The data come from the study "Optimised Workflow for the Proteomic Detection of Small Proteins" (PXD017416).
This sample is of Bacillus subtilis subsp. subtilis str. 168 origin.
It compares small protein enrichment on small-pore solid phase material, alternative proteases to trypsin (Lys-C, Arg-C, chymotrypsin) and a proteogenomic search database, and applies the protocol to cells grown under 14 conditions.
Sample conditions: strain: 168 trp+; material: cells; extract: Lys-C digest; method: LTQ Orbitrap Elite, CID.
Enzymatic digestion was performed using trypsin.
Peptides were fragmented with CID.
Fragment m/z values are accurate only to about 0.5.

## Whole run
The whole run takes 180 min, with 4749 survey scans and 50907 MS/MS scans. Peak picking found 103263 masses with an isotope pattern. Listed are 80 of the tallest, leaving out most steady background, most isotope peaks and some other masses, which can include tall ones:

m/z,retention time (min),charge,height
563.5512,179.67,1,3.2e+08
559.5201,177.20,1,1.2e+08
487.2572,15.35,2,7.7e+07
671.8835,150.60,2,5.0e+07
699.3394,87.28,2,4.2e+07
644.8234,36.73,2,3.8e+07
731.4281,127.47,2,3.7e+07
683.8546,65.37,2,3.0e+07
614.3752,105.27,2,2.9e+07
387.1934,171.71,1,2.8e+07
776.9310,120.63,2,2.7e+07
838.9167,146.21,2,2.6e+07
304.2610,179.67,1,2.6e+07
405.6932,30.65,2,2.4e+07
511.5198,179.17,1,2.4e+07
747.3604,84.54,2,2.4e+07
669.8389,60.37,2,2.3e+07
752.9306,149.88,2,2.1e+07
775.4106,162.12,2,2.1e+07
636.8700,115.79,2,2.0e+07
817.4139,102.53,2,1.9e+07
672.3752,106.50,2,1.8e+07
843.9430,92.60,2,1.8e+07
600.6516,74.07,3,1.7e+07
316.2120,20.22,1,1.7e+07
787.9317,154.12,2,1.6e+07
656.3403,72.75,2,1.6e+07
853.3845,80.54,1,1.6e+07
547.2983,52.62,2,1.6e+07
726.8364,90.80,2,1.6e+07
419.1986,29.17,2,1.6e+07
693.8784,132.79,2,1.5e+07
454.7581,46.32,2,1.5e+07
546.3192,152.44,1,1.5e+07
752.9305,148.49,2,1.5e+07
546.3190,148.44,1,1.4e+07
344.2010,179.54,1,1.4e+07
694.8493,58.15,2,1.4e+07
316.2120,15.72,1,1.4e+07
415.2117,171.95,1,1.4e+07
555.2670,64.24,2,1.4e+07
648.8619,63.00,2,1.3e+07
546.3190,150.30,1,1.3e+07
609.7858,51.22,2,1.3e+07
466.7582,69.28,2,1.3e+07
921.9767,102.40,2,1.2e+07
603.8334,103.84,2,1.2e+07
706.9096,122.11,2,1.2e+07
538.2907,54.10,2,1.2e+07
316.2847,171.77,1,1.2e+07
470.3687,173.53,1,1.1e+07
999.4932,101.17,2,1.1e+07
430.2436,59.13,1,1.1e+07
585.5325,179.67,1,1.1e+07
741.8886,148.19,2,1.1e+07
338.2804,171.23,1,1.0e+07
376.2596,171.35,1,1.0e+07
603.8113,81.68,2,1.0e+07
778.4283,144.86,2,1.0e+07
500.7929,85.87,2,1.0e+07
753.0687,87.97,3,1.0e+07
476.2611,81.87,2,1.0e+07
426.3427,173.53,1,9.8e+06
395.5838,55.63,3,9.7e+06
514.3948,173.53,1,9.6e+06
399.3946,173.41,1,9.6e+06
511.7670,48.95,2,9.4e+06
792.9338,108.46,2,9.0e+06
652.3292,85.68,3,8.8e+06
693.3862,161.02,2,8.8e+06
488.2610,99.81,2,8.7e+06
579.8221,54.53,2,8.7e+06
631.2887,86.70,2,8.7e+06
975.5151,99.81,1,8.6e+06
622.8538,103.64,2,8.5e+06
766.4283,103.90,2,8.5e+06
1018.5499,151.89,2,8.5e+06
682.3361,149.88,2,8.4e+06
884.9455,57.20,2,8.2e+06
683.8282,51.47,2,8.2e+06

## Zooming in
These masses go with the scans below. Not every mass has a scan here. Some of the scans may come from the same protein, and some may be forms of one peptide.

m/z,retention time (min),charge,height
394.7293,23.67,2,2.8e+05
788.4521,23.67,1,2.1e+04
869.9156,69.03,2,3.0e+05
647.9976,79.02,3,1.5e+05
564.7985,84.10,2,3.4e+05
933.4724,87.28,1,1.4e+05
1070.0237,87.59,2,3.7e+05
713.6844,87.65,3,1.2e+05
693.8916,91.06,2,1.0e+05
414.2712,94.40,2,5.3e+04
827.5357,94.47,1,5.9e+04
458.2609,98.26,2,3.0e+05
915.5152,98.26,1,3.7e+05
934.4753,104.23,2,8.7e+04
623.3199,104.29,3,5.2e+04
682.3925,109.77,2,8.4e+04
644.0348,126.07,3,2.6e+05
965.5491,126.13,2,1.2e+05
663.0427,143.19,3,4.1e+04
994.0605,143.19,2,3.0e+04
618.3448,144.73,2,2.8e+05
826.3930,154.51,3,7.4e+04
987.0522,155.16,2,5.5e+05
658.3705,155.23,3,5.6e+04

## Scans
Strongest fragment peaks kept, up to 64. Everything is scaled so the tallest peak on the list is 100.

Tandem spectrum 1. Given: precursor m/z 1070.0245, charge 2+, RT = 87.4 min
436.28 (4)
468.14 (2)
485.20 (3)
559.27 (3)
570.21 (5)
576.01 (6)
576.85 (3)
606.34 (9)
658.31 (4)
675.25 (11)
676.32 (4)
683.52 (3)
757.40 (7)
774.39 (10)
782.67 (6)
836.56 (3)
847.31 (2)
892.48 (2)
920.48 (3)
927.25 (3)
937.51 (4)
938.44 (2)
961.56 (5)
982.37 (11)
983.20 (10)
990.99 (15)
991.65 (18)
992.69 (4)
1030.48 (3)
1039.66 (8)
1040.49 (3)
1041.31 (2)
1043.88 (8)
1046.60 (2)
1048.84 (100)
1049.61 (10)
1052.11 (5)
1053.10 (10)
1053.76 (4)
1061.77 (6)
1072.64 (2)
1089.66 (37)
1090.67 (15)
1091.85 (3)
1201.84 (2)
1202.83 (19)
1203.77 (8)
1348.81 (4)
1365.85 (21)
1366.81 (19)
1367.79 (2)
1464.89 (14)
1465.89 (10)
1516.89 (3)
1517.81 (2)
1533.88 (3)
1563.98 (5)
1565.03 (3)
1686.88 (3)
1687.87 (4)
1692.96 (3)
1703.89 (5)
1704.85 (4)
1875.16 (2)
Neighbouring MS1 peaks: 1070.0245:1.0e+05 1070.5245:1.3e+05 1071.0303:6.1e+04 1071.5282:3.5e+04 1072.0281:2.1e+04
Proposed peptide: [Carbamyl]-DQC[Carbamidomethyl]EVVYLPRTEGISTTK 0.80
Protein: Glycerol-3-phosphate cytidylyltransferase (tagD, P27623), if the peptide is right
Peak assignments: 436.28 y4 | 559.27 b4-NH3 | 606.34 y6 | 658.31 b5-NH3 | 675.25 b5 | 676.32 b5 13C | 683.52 y12++ | 757.40 b6-NH3 | 774.39 b6 | 782.67 y14++ | 836.56 y8 | 920.48 b7-NH3 | 927.25 y16++ | 937.51 b7 | 938.44 b7 13C | 982.37 y17-H2O++ | 990.99 y17++ | 1072.64 y10-NH3 | 1089.66 y10 | 1090.67 y10 13C | 1202.83 y11 | 1203.77 y11 13C | 1348.81 y12-NH3 | 1365.85 y12 | 1366.81 y12 13C | 1464.89 y13 | 1465.89 y13 13C | 1516.89 b12-NH3 | 1517.81 b12-NH3 13C | 1533.88 b12 | 1563.98 y14 | 1565.03 y14 13C | 1686.88 b14-NH3 | 1687.87 b14-NH3 13C | 1692.96 y15 | 1703.89 b14 | 1704.85 b14 13C

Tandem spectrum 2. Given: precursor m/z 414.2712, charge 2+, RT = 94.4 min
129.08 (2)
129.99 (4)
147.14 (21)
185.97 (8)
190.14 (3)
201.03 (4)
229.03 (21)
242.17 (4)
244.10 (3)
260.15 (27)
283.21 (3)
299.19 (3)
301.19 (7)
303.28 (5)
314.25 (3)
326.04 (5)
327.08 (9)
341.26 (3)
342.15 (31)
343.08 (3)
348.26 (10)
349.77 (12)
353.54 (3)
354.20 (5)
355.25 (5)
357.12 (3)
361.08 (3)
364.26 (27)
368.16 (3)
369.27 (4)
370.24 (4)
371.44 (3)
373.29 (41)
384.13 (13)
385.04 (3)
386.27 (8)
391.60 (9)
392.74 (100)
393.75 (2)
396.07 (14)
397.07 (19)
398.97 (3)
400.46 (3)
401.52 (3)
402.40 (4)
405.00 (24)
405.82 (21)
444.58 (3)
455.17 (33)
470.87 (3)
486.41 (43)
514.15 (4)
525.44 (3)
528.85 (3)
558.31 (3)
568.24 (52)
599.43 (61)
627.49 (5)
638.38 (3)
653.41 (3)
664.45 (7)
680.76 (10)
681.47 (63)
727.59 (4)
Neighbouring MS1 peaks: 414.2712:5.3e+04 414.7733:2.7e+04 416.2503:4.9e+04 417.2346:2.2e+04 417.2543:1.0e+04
Proposed peptide: [Carbamyl]-GQLILIK 0.90
Protein: Ribosomal RNA small subunit methyltransferase H (rsmH, Q07876)
Peak assignments: 129.08 y1-H2O | 147.14 y1 | 201.03 a2 | 229.03 b2 | 242.17 y2-H2O | 260.15 y2 | 314.25 a3 | 342.15 b3 | 364.26 y6++ | 373.29 y3 | 405.00 parent-H2O++ | 455.17 b4 | 486.41 y4 | 568.24 b5 | 599.43 y5 | 653.41 a6 | 664.45 b6-NH3 | 681.47 b6 | 727.59 y6

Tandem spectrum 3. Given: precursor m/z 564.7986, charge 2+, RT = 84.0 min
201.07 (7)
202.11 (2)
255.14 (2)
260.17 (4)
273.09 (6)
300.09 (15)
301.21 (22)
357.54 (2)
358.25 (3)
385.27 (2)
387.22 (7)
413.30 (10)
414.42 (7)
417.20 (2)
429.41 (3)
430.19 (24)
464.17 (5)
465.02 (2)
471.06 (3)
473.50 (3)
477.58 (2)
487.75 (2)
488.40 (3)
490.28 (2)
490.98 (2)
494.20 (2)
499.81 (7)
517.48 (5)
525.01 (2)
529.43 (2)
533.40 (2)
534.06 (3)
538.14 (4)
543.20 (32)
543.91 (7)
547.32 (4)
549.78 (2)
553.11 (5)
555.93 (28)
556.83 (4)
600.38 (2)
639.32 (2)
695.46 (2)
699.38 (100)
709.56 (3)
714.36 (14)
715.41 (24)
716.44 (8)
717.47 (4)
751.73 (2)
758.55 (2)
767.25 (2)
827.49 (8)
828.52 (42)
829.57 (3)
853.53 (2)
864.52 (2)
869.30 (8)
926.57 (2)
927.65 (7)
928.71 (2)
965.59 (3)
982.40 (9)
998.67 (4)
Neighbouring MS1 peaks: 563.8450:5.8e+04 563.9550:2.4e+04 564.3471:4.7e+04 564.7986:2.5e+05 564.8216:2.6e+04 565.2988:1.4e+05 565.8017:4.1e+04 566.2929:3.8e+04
Proposed peptide: [Carbamyl]-SGLEPENVLK 0.85
Protein: Uncharacterized oxidoreductase YkwC (ykwC, O34948)
Peak assignments: 260.17 y2 | 273.09 a3 | 301.21 b3 | 430.19 b4 | 499.81 y9++ | 555.93 parent-H2O++ | 699.38 y6 | 828.52 y7 | 829.57 y7 13C | 869.30 b8 | 982.40 b9 | 998.67 y9

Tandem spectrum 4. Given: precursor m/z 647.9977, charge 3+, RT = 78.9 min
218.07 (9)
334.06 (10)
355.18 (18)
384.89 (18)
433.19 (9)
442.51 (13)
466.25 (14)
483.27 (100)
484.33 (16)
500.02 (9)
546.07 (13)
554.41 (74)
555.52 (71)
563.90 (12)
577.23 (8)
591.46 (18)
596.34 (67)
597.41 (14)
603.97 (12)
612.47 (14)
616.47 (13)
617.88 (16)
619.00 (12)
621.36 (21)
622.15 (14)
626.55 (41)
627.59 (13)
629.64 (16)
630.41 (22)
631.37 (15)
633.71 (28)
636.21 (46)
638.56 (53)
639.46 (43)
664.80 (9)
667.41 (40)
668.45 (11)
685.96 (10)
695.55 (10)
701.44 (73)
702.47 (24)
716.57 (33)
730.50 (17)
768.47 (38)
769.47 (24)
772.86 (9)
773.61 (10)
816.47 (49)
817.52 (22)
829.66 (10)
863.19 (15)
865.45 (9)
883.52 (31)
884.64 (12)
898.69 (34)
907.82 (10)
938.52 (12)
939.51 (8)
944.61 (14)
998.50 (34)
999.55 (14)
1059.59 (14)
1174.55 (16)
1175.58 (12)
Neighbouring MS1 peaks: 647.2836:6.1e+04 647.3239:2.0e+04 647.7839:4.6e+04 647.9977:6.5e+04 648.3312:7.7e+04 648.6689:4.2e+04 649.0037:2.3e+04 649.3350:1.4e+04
Proposed peptide: [Carbamyl]-GRLIAFDQDDTALQHAK 0.75
Protein: Ribosomal RNA small subunit methyltransferase H (rsmH, Q07876), if the peptide is right
Peak assignments: 218.07 y2 | 355.18 y3 | 384.89 y7++ | 442.51 y8++ | 466.25 b4-NH3 or y4-NH3 | 483.27 y4 | 484.33 y4 13C | 500.02 y9++ | 554.41 b5 | 563.90 y10++ | 596.34 y5 | 597.41 y5 13C | 612.47 y11-H2O++ | 621.36 y11++ | 638.56 b11++ | 664.80 b12-H2O++ | 667.41 y6 | 668.45 y6 13C | 685.96 y12-H2O++ | 701.44 b6 | 702.47 b6 13C | 730.50 y13++ or b13++ | 768.47 y7 | 769.47 y7 13C | 816.47 b7 | 817.52 b7 13C | 863.19 b15++ | 865.45 y8-H2O | 883.52 y8 | 884.64 y8 13C | 898.69 b16++ | 944.61 b8 | 998.50 y9 | 999.55 y9 13C | 1059.59 b9 | 1174.55 b10 | 1175.58 b10 13C

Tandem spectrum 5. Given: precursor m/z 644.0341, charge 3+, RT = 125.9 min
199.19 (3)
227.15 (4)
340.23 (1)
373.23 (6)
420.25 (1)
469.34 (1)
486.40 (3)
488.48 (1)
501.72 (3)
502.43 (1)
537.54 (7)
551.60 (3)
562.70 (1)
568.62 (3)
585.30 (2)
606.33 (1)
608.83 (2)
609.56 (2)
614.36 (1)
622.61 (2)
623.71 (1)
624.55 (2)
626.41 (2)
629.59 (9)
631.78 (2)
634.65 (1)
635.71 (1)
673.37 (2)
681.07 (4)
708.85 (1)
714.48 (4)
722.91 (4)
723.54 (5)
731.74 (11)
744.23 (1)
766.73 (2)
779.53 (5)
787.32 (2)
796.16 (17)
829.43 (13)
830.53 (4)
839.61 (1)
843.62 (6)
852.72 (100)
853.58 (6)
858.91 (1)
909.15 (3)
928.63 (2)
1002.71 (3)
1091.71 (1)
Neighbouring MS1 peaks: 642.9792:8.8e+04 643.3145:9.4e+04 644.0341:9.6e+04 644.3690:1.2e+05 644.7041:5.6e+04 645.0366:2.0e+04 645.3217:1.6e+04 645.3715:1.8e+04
Proposed peptide: LILETIRYVDEVIPEK 0.99
Protein: Glycerol-3-phosphate cytidylyltransferase (tagD, P27623)
Peak assignments: 199.19 a2 | 227.15 b2 | 373.23 y3 | 486.40 y4 | 501.72 b8++ | 551.60 b9++ | 585.30 y5 | 608.83 b10++ | 681.07 y11++ | 714.48 y6 | 731.74 y12++ | 779.53 b13++ | 796.16 y13++ | 829.43 y7 | 830.53 y7 13C | 843.62 y14-H2O++ | 852.72 y14++ | 909.15 y15++ | 1002.71 b8

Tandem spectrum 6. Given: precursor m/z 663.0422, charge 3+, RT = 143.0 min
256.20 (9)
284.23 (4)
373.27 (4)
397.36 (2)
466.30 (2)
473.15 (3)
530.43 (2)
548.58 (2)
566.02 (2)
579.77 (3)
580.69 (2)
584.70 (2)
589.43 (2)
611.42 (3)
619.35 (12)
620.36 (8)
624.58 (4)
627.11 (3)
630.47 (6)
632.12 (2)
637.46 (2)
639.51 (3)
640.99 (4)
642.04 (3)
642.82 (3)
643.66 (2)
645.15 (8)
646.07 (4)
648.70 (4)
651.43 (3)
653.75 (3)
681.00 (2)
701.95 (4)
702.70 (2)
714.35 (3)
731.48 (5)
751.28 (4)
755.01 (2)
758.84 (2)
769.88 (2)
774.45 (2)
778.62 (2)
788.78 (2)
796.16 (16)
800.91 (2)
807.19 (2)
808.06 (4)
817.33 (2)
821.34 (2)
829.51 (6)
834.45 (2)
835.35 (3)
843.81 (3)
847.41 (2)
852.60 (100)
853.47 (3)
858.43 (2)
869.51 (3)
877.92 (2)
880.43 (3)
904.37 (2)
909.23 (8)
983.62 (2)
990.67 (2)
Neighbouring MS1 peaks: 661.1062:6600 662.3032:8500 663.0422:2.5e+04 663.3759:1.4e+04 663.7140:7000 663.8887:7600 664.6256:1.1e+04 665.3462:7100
Compared with scan 5, this peptide measures about 57.02 Da heavier. The peaks in common include that scan's y3, y6, y7, y12++, y13++, y14++ and y15++. Shifted by that mass, divided by the ion's charge: that scan's b2 to 284.23, b8++ to 530.43, b10++ to 637.46, b13++ to 808.06.
Proposed peptide: [Carbamidomethyl]-LILETIRYVDEVIPEK 0.85
Protein: Glycerol-3-phosphate cytidylyltransferase (tagD, P27623)
Peak assignments: 256.20 a2 | 284.23 b2 | 373.27 y3 | 397.36 b3 | 530.43 b8++ | 637.46 b10++ | 701.95 b11++ | 714.35 y6 | 731.48 y12++ | 796.16 y13++ | 808.06 b13++ | 829.51 y7 | 852.60 y14++ | 909.23 y15++

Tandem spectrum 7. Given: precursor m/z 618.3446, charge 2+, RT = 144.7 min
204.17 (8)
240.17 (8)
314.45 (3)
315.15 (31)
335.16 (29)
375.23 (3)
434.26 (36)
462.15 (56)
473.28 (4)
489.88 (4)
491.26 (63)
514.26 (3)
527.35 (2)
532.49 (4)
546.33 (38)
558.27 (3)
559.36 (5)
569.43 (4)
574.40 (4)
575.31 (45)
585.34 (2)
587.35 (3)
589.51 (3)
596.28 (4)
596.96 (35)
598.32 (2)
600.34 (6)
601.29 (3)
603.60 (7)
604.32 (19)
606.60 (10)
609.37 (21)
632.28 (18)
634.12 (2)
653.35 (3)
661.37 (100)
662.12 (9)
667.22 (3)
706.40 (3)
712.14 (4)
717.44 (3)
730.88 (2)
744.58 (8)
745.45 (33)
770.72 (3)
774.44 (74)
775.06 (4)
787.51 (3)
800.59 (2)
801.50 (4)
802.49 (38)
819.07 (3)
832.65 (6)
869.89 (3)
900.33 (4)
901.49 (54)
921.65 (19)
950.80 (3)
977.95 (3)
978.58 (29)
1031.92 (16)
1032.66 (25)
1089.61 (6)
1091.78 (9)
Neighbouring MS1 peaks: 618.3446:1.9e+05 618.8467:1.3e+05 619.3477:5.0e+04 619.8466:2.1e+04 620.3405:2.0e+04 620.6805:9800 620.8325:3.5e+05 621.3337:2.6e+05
Proposed peptide: [Carbamyl]-TIGFIGLGVMGK 0.90
Protein: Uncharacterized oxidoreductase YkwC (ykwC, O34948)
Peak assignments: 204.17 y2 | 240.17 b2-H2O | 315.15 b3 | 335.16 y3 | 434.26 y4 | 462.15 b4 | 473.28 y5-H2O | 489.88 y10++ | 491.26 y5 | 546.33 y11++ | 575.31 b5 | 587.35 y6-NH3 | 604.32 y6 | 609.37 parent-H2O++ | 632.28 b6 | 661.37 y7 | 717.44 a7 | 745.45 b7 | 774.44 y8 | 802.49 b8 | 901.49 b9 | 921.65 y9 | 978.58 y10 | 1032.66 b10 | 1089.61 b11 | 1091.78 y11

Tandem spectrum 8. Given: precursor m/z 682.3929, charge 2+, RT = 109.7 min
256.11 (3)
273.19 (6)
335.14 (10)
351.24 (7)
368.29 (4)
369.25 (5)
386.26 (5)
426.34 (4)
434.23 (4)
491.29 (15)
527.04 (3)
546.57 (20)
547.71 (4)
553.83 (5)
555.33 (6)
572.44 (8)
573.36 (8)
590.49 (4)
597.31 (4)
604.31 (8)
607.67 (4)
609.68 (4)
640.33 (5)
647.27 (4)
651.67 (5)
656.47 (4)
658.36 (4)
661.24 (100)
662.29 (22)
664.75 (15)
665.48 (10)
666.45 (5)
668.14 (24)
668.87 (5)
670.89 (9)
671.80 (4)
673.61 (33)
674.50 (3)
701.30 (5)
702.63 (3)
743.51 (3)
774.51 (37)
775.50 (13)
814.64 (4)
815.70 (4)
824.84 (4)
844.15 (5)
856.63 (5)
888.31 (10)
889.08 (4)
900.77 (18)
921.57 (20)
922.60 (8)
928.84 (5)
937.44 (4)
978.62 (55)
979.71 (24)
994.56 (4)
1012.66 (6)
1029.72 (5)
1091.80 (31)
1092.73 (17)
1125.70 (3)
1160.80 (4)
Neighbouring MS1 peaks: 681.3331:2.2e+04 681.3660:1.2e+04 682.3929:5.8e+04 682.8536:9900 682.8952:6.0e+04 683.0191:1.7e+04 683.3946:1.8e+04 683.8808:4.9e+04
Against scan 7, this peptide measures about 128.10 Da heavier. Shared peaks include scan 7's y5, y6, y7, y8, y9, y10, y11 and y11++. Shifted by that mass: scan 7's b4 to 590.49 (b5 here), b9 to 1029.72 (b10 here), b10 to 1160.80 (b11 here).
Proposed peptide: [Carbamyl]-KTIGFIGLGVMGK 0.80; or K[Carbamyl]TIGFIGLGVMGK 0.10
Protein: Uncharacterized oxidoreductase YkwC (ykwC, O34948)
Peak assignments for the leading candidate: 256.11 b2-NH3 | 273.19 b2 | 335.14 y3 | 368.29 b3-H2O | 369.25 b3-NH3 | 386.26 b3 | 426.34 b4-NH3 | 434.23 y4 | 491.29 y5 | 546.57 y11++ | 572.44 b5-H2O | 573.36 b5-NH3 | 590.49 b5 | 604.31 y6 | 661.24 y7 | 662.29 y7 13C | 673.61 parent-H2O++ | 743.51 b7-NH3 | 774.51 y8 | 775.50 y8 13C | 856.63 b8-NH3 | 921.57 y9 | 922.60 y9 13C | 978.62 y10 | 979.71 y10 13C | 1012.66 b10-NH3 | 1029.72 b10 | 1091.80 y11 | 1092.73 y11 13C | 1160.80 b11

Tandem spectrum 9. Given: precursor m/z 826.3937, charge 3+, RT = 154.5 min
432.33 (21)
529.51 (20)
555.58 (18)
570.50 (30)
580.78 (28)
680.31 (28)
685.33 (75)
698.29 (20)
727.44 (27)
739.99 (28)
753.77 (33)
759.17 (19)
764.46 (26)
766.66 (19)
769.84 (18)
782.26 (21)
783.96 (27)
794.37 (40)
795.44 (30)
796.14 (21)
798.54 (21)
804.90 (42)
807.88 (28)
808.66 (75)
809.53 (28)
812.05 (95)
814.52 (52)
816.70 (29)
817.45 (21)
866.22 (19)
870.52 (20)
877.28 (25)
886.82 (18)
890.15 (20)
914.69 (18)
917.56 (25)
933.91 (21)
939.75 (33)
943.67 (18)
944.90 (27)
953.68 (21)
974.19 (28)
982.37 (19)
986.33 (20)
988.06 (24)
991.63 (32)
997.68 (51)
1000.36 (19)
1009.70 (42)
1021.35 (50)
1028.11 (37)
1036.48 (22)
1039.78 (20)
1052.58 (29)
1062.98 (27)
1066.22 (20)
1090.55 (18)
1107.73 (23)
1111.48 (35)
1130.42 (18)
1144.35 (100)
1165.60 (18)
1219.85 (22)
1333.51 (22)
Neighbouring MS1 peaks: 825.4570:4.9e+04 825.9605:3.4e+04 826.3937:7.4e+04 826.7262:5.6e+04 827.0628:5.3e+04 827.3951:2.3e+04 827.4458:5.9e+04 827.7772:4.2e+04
Proposed peptide: [Carbamyl]-DMGIALEEAELMGEEMPGLSLAK 0.35
Protein: Uncharacterized oxidoreductase YkwC (ykwC, O34948), if the peptide is right
Peak assignments: 685.33 y7 | 798.54 y8-H2O | 917.56 y17++ | 974.19 y18++ or b18++ | 1009.70 y19++ | 1021.35 b19-H2O++ | 1066.22 y20++ | 1130.42 b21++

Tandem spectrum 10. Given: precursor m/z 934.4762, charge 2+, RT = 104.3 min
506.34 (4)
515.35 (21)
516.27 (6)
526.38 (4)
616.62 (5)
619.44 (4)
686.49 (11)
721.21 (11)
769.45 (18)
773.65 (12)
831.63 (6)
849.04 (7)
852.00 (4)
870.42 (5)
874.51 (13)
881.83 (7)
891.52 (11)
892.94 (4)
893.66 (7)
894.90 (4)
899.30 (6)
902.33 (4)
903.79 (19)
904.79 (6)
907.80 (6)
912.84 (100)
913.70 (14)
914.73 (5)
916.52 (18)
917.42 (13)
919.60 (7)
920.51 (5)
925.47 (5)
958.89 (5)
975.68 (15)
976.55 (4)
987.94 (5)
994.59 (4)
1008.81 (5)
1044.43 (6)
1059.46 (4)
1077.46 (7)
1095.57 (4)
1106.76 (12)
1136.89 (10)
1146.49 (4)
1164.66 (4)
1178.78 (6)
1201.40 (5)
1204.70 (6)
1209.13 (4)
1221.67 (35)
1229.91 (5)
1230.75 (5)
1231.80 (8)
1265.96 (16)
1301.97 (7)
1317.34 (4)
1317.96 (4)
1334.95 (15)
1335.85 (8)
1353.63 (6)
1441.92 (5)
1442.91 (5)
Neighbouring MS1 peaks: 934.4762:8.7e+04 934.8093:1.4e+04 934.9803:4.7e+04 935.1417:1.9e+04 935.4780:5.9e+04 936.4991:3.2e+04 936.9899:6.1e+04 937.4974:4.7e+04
Proposed peptide: EGAYLIDMTTSK[Carbamyl]PSLAK 0.90
Protein: Uncharacterized oxidoreductase YkwC (ykwC, O34948)
Peak assignments: 506.34 a5 | 515.35 y5 | 619.44 a6 | 686.49 y6 | 769.45 b14++ | 773.65 y7 | 874.51 y8 | 893.66 b8 | 975.68 y9 | 994.59 b9 | 1077.46 b10-H2O | 1095.57 b10 | 1106.76 y10 | 1164.66 b11-H2O | 1204.70 y11-NH3 | 1221.67 y11 | 1334.95 y12 | 1353.63 b12

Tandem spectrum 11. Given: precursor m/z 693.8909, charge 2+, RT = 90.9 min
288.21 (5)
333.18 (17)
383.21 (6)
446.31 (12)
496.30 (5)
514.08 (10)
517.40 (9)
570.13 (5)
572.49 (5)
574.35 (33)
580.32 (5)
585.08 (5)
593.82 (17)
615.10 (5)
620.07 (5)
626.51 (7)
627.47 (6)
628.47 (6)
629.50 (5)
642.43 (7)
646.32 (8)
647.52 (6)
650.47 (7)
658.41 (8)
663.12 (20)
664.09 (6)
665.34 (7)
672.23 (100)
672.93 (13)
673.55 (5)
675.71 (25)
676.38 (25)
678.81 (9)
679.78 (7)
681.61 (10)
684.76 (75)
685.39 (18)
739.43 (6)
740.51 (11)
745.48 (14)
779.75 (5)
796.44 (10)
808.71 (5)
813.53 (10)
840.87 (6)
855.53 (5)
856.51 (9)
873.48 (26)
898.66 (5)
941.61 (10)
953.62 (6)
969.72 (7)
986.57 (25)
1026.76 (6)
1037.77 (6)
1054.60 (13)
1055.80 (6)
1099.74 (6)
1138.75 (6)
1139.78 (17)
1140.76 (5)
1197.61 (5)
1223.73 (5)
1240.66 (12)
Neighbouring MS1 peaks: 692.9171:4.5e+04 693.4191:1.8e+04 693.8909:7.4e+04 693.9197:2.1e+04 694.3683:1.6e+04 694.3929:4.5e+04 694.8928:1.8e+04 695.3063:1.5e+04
Proposed peptide: AESILQK[Carbamyl]GAIWK 0.90
Protein: Uncharacterized oxidoreductase YkwC (ykwC, O34948)
Peak assignments: 288.21 b3 | 333.18 y2 | 383.21 b4-H2O | 446.31 y3 | 496.30 b5-H2O | 517.40 y4 | 574.35 y5 | 593.82 y10++ | 642.43 b6 | 658.41 y11++ | 684.76 parent-H2O++ | 745.48 y6 | 796.44 b7-NH3 | 813.53 b7 | 855.53 y7-H2O | 856.51 y7-NH3 | 873.48 y7 | 941.61 b9 | 986.57 y8 | 1054.60 b10 | 1055.80 b10 13C | 1099.74 y9 | 1223.73 b11-NH3 | 1240.66 b11

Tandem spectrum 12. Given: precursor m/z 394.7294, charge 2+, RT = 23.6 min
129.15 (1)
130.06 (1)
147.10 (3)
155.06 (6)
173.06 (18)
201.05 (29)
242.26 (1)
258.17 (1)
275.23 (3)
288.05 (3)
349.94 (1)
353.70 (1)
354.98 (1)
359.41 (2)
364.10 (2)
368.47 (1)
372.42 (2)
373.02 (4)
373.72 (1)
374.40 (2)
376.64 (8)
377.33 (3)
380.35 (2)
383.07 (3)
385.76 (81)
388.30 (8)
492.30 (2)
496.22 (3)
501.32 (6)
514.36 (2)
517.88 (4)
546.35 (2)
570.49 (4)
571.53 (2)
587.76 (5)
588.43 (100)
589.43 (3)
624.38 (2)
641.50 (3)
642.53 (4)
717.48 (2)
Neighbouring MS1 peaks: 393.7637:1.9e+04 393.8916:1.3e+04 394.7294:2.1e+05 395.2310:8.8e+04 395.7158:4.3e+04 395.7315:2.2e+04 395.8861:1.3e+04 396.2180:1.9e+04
Relative to scan 11, the neutral mass is about 598.32 Da lighter. Recurring here: that scan's b3 and b6. Shifted by that mass, divided by the ion's charge: that scan's y6 to 147.10 (y1 here), y7 to 275.23 (y2 here), y8 to 388.30 (y3 here), y9 to 501.32 (y4 here), y11++ to 359.41 (y6++ here).
Proposed peptide: AESILQK 0.99
Protein: Uncharacterized oxidoreductase YkwC (ykwC, O34948)
Peak assignments: 147.10 y1 | 173.06 a2 | 201.05 b2 | 275.23 y2 | 288.05 b3 | 359.41 y6++ | 385.76 parent-H2O++ | 388.30 y3 | 496.22 b5-H2O | 501.32 y4 | 570.49 y5-H2O | 571.53 y5-H2O 13C | 588.43 y5 | 589.43 y5 13C | 624.38 b6-H2O | 642.53 b6 | 717.48 y6

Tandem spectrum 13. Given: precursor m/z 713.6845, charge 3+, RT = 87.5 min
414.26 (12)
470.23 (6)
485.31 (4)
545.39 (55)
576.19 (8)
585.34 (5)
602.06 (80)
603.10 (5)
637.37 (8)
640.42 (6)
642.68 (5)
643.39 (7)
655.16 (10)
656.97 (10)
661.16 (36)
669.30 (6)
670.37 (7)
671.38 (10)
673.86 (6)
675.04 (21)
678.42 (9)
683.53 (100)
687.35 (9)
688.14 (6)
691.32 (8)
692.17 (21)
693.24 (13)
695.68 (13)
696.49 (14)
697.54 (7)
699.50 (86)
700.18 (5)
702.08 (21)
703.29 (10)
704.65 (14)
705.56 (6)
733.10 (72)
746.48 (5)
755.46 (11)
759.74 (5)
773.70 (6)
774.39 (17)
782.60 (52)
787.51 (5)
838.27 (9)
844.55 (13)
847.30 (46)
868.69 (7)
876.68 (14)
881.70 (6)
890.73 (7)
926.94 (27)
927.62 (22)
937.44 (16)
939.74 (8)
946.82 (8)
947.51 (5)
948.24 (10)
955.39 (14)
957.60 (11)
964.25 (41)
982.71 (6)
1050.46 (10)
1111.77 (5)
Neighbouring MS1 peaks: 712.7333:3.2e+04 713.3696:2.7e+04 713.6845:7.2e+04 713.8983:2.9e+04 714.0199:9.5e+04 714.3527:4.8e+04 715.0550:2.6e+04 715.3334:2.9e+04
Proposed peptide: [Carbamyl]-DQC[Carbamidomethyl]EVVYLPRTEGISTTK 0.80
Protein: Glycerol-3-phosphate cytidylyltransferase (tagD, P27623), if the peptide is right
Peak assignments: 545.39 y10++ | 576.19 b4 | 602.06 y11++ | 661.16 y17+++ | 683.53 y12++ | 733.10 y13++ | 774.39 b6 | 782.60 y14++ | 847.30 y15++ | 926.94 y16++ | 937.44 b7 | 946.82 b16++ | 1050.46 b8

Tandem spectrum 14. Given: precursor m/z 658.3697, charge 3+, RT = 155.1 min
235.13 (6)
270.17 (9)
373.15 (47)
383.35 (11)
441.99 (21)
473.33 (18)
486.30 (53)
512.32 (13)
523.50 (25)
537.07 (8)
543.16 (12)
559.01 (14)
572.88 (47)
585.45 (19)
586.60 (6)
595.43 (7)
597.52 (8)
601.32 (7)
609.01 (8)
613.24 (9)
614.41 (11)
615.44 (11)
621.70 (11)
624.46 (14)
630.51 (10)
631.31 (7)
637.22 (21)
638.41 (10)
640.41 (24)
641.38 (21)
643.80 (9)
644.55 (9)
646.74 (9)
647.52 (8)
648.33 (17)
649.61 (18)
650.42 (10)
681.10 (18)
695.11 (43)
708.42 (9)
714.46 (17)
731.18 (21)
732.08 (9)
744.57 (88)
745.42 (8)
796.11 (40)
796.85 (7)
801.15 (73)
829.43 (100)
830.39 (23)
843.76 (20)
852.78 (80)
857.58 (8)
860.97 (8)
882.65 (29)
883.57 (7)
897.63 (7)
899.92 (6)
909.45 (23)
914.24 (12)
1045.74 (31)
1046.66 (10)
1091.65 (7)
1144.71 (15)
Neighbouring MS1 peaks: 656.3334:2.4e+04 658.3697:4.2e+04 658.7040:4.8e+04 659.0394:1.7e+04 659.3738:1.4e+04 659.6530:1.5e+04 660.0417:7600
Relative to scan 6, the neutral mass is about 14.02 Da lighter. Shared peaks include scan 6's y3, y6, y7, y13++, y14++ and y15++. Moved by the same mass, divided by the ion's charge: scan 6's b2 to 270.17, b3 to 383.35, b8++ to 523.50, b10++ to 630.51, b11++ to 695.11.
Proposed peptide: [Carbamyl]-LILETIRYVDEVIPEK 0.85
Protein: Glycerol-3-phosphate cytidylyltransferase (tagD, P27623)
Peak assignments: 270.17 b2 | 373.15 y3 | 383.35 b3 | 441.99 b7++ | 486.30 y4 | 512.32 b4 | 523.50 b8++ | 572.88 b9++ | 585.45 y5 | 586.60 y5 13C | 595.43 b5-H2O | 613.24 b5 | 624.46 y10++ | 630.51 b10++ | 681.10 y11++ | 695.11 b11++ | 708.42 b6-H2O | 714.46 y6 | 744.57 b12++ | 796.11 y13++ | 801.15 b13++ | 829.43 y7 | 830.39 y7 13C | 852.78 y14++ | 882.65 b7 | 883.57 b7 13C | 899.92 y15-H2O++ | 909.45 y15++ | 914.24 b15++ | 1045.74 b8 | 1046.66 b8 13C | 1091.65 y9 | 1144.71 b9

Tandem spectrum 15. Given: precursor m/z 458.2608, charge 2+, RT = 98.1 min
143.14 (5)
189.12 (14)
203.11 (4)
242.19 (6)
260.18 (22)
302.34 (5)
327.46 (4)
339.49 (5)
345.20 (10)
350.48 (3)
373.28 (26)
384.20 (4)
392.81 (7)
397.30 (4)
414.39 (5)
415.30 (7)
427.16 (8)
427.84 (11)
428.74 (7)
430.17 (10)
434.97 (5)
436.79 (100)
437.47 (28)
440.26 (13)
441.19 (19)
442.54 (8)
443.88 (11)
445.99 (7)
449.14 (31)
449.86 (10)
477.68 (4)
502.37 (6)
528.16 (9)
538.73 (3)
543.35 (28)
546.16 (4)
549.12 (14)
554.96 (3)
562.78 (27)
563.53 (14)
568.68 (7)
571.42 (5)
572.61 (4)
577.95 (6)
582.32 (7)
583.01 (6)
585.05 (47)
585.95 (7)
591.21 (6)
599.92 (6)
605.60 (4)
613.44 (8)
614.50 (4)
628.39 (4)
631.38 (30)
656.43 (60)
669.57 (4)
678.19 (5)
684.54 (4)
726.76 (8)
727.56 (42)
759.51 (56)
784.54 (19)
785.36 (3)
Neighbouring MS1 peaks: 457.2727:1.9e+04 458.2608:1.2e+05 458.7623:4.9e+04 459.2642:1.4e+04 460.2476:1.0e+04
Proposed peptide: [Carbamyl]-IKEEIAGL 0.85
Protein: Glycerol-3-phosphate cytidylyltransferase (tagD, P27623)
Peak assignments: 189.12 y2 | 242.19 y3-H2O | 260.18 y3 | 373.28 y4 | 397.30 b3-NH3 | 414.39 b3 | 449.14 parent-H2O++ | 502.37 y5 | 543.35 b4 | 613.44 y6-H2O | 614.50 y6-H2O 13C | 628.39 a5 | 631.38 y6 | 656.43 b5 | 727.56 b6 | 759.51 y7 | 784.54 b7 | 785.36 b7 13C

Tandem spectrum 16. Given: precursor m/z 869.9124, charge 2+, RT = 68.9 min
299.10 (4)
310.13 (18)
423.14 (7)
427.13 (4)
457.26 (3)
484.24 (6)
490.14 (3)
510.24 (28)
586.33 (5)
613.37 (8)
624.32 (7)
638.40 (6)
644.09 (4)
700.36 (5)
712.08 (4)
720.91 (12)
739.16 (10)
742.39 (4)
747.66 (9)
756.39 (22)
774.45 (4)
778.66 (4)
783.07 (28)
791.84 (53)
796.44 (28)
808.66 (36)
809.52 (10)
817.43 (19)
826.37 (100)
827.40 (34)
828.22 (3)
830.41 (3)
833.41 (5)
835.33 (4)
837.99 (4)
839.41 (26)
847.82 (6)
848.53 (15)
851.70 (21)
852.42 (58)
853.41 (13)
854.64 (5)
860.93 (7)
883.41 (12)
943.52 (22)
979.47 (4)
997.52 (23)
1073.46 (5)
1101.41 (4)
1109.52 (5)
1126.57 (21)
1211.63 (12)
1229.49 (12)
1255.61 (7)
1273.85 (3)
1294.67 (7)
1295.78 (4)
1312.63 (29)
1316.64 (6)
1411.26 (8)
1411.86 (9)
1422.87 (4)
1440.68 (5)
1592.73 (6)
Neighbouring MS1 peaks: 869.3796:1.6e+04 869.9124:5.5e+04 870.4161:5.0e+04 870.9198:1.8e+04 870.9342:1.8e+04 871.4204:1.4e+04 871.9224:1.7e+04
Proposed peptide: [Carbamyl]-LAAQGEENSGTQSIYK 0.85
Protein: Uncharacterized oxidoreductase YkwC (ykwC, O34948)
Peak assignments: 299.10 b3 | 310.13 y2 | 423.14 y3 | 427.13 b4 | 484.24 b5 | 510.24 y4 | 613.37 b6 | 638.40 y5 | 720.91 y13++ | 742.39 b7 | 756.39 y14++ | 783.07 y15-H2O++ | 791.84 y15++ | 796.44 y7 | 839.41 b8-NH3 | 860.93 parent-H2O++ | 883.41 y8 | 943.52 b9 | 979.47 y9-H2O | 997.52 y9 | 1073.46 a11 | 1101.41 b11 | 1109.52 y10-NH3 | 1126.57 y10 | 1211.63 b12-H2O | 1229.49 b12 | 1255.61 y11 | 1294.67 y12-H2O | 1295.78 y12-H2O 13C | 1312.63 y12 | 1316.64 b13 | 1440.68 y13 | 1592.73 b15

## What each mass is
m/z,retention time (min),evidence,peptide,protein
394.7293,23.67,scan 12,AESILQK,ykwC
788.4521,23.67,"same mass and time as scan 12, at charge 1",AESILQK,ykwC
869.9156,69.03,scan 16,[Carbamyl]-LAAQGEENSGTQSIYK,ykwC
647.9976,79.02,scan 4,[Carbamyl]-GRLIAFDQDDTALQHAK (uncertain),"rsmH, if the peptide is right"
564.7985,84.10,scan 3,[Carbamyl]-SGLEPENVLK,ykwC
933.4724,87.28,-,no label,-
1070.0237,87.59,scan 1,[Carbamyl]-DQC[Carbamidomethyl]EVVYLPRTEGISTTK (uncertain),"tagD, if the peptide is right"
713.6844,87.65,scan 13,[Carbamyl]-DQC[Carbamidomethyl]EVVYLPRTEGISTTK (uncertain),"tagD, if the peptide is right"
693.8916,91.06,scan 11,AESILQK[Carbamyl]GAIWK,ykwC
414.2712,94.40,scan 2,[Carbamyl]-GQLILIK,rsmH
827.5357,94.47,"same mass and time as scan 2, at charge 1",[Carbamyl]-GQLILIK,rsmH
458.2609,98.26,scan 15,[Carbamyl]-IKEEIAGL,tagD
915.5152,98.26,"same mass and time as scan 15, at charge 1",[Carbamyl]-IKEEIAGL,tagD
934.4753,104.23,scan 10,EGAYLIDMTTSK[Carbamyl]PSLAK,ykwC
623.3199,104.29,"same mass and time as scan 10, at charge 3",EGAYLIDMTTSK[Carbamyl]PSLAK,ykwC
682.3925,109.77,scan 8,[Carbamyl]-KTIGFIGLGVMGK (site uncertain),ykwC
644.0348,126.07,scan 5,LILETIRYVDEVIPEK,tagD
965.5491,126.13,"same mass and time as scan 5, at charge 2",LILETIRYVDEVIPEK,tagD
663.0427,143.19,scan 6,[Carbamidomethyl]-LILETIRYVDEVIPEK,tagD
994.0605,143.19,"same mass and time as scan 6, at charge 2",[Carbamidomethyl]-LILETIRYVDEVIPEK,tagD
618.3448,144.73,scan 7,[Carbamyl]-TIGFIGLGVMGK,ykwC
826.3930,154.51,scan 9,[Carbamyl]-DMGIALEEAELMGEEMPGLSLAK (only a guess),"ykwC, if the peptide is right"
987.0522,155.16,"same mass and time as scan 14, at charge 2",[Carbamyl]-LILETIRYVDEVIPEK,tagD
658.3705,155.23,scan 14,[Carbamyl]-LILETIRYVDEVIPEK,tagD

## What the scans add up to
- Scans 3, 7, 8, 10, 11, 12 and 16: 7 peptides of Uncharacterized oxidoreductase YkwC (ykwC, O34948). These scans cover residues 3-15, 38-49, 88-104, 196-205 and 269-284 of its 288 residues. Scan 9 may belong here too.
- Scans 5, 6, 14 and 15: 2 peptides of Glycerol-3-phosphate cytidylyltransferase (tagD, P27623). These scans cover residues 57-72 and 122-129 of its 129 residues. Scans 1 and 13 may belong here too.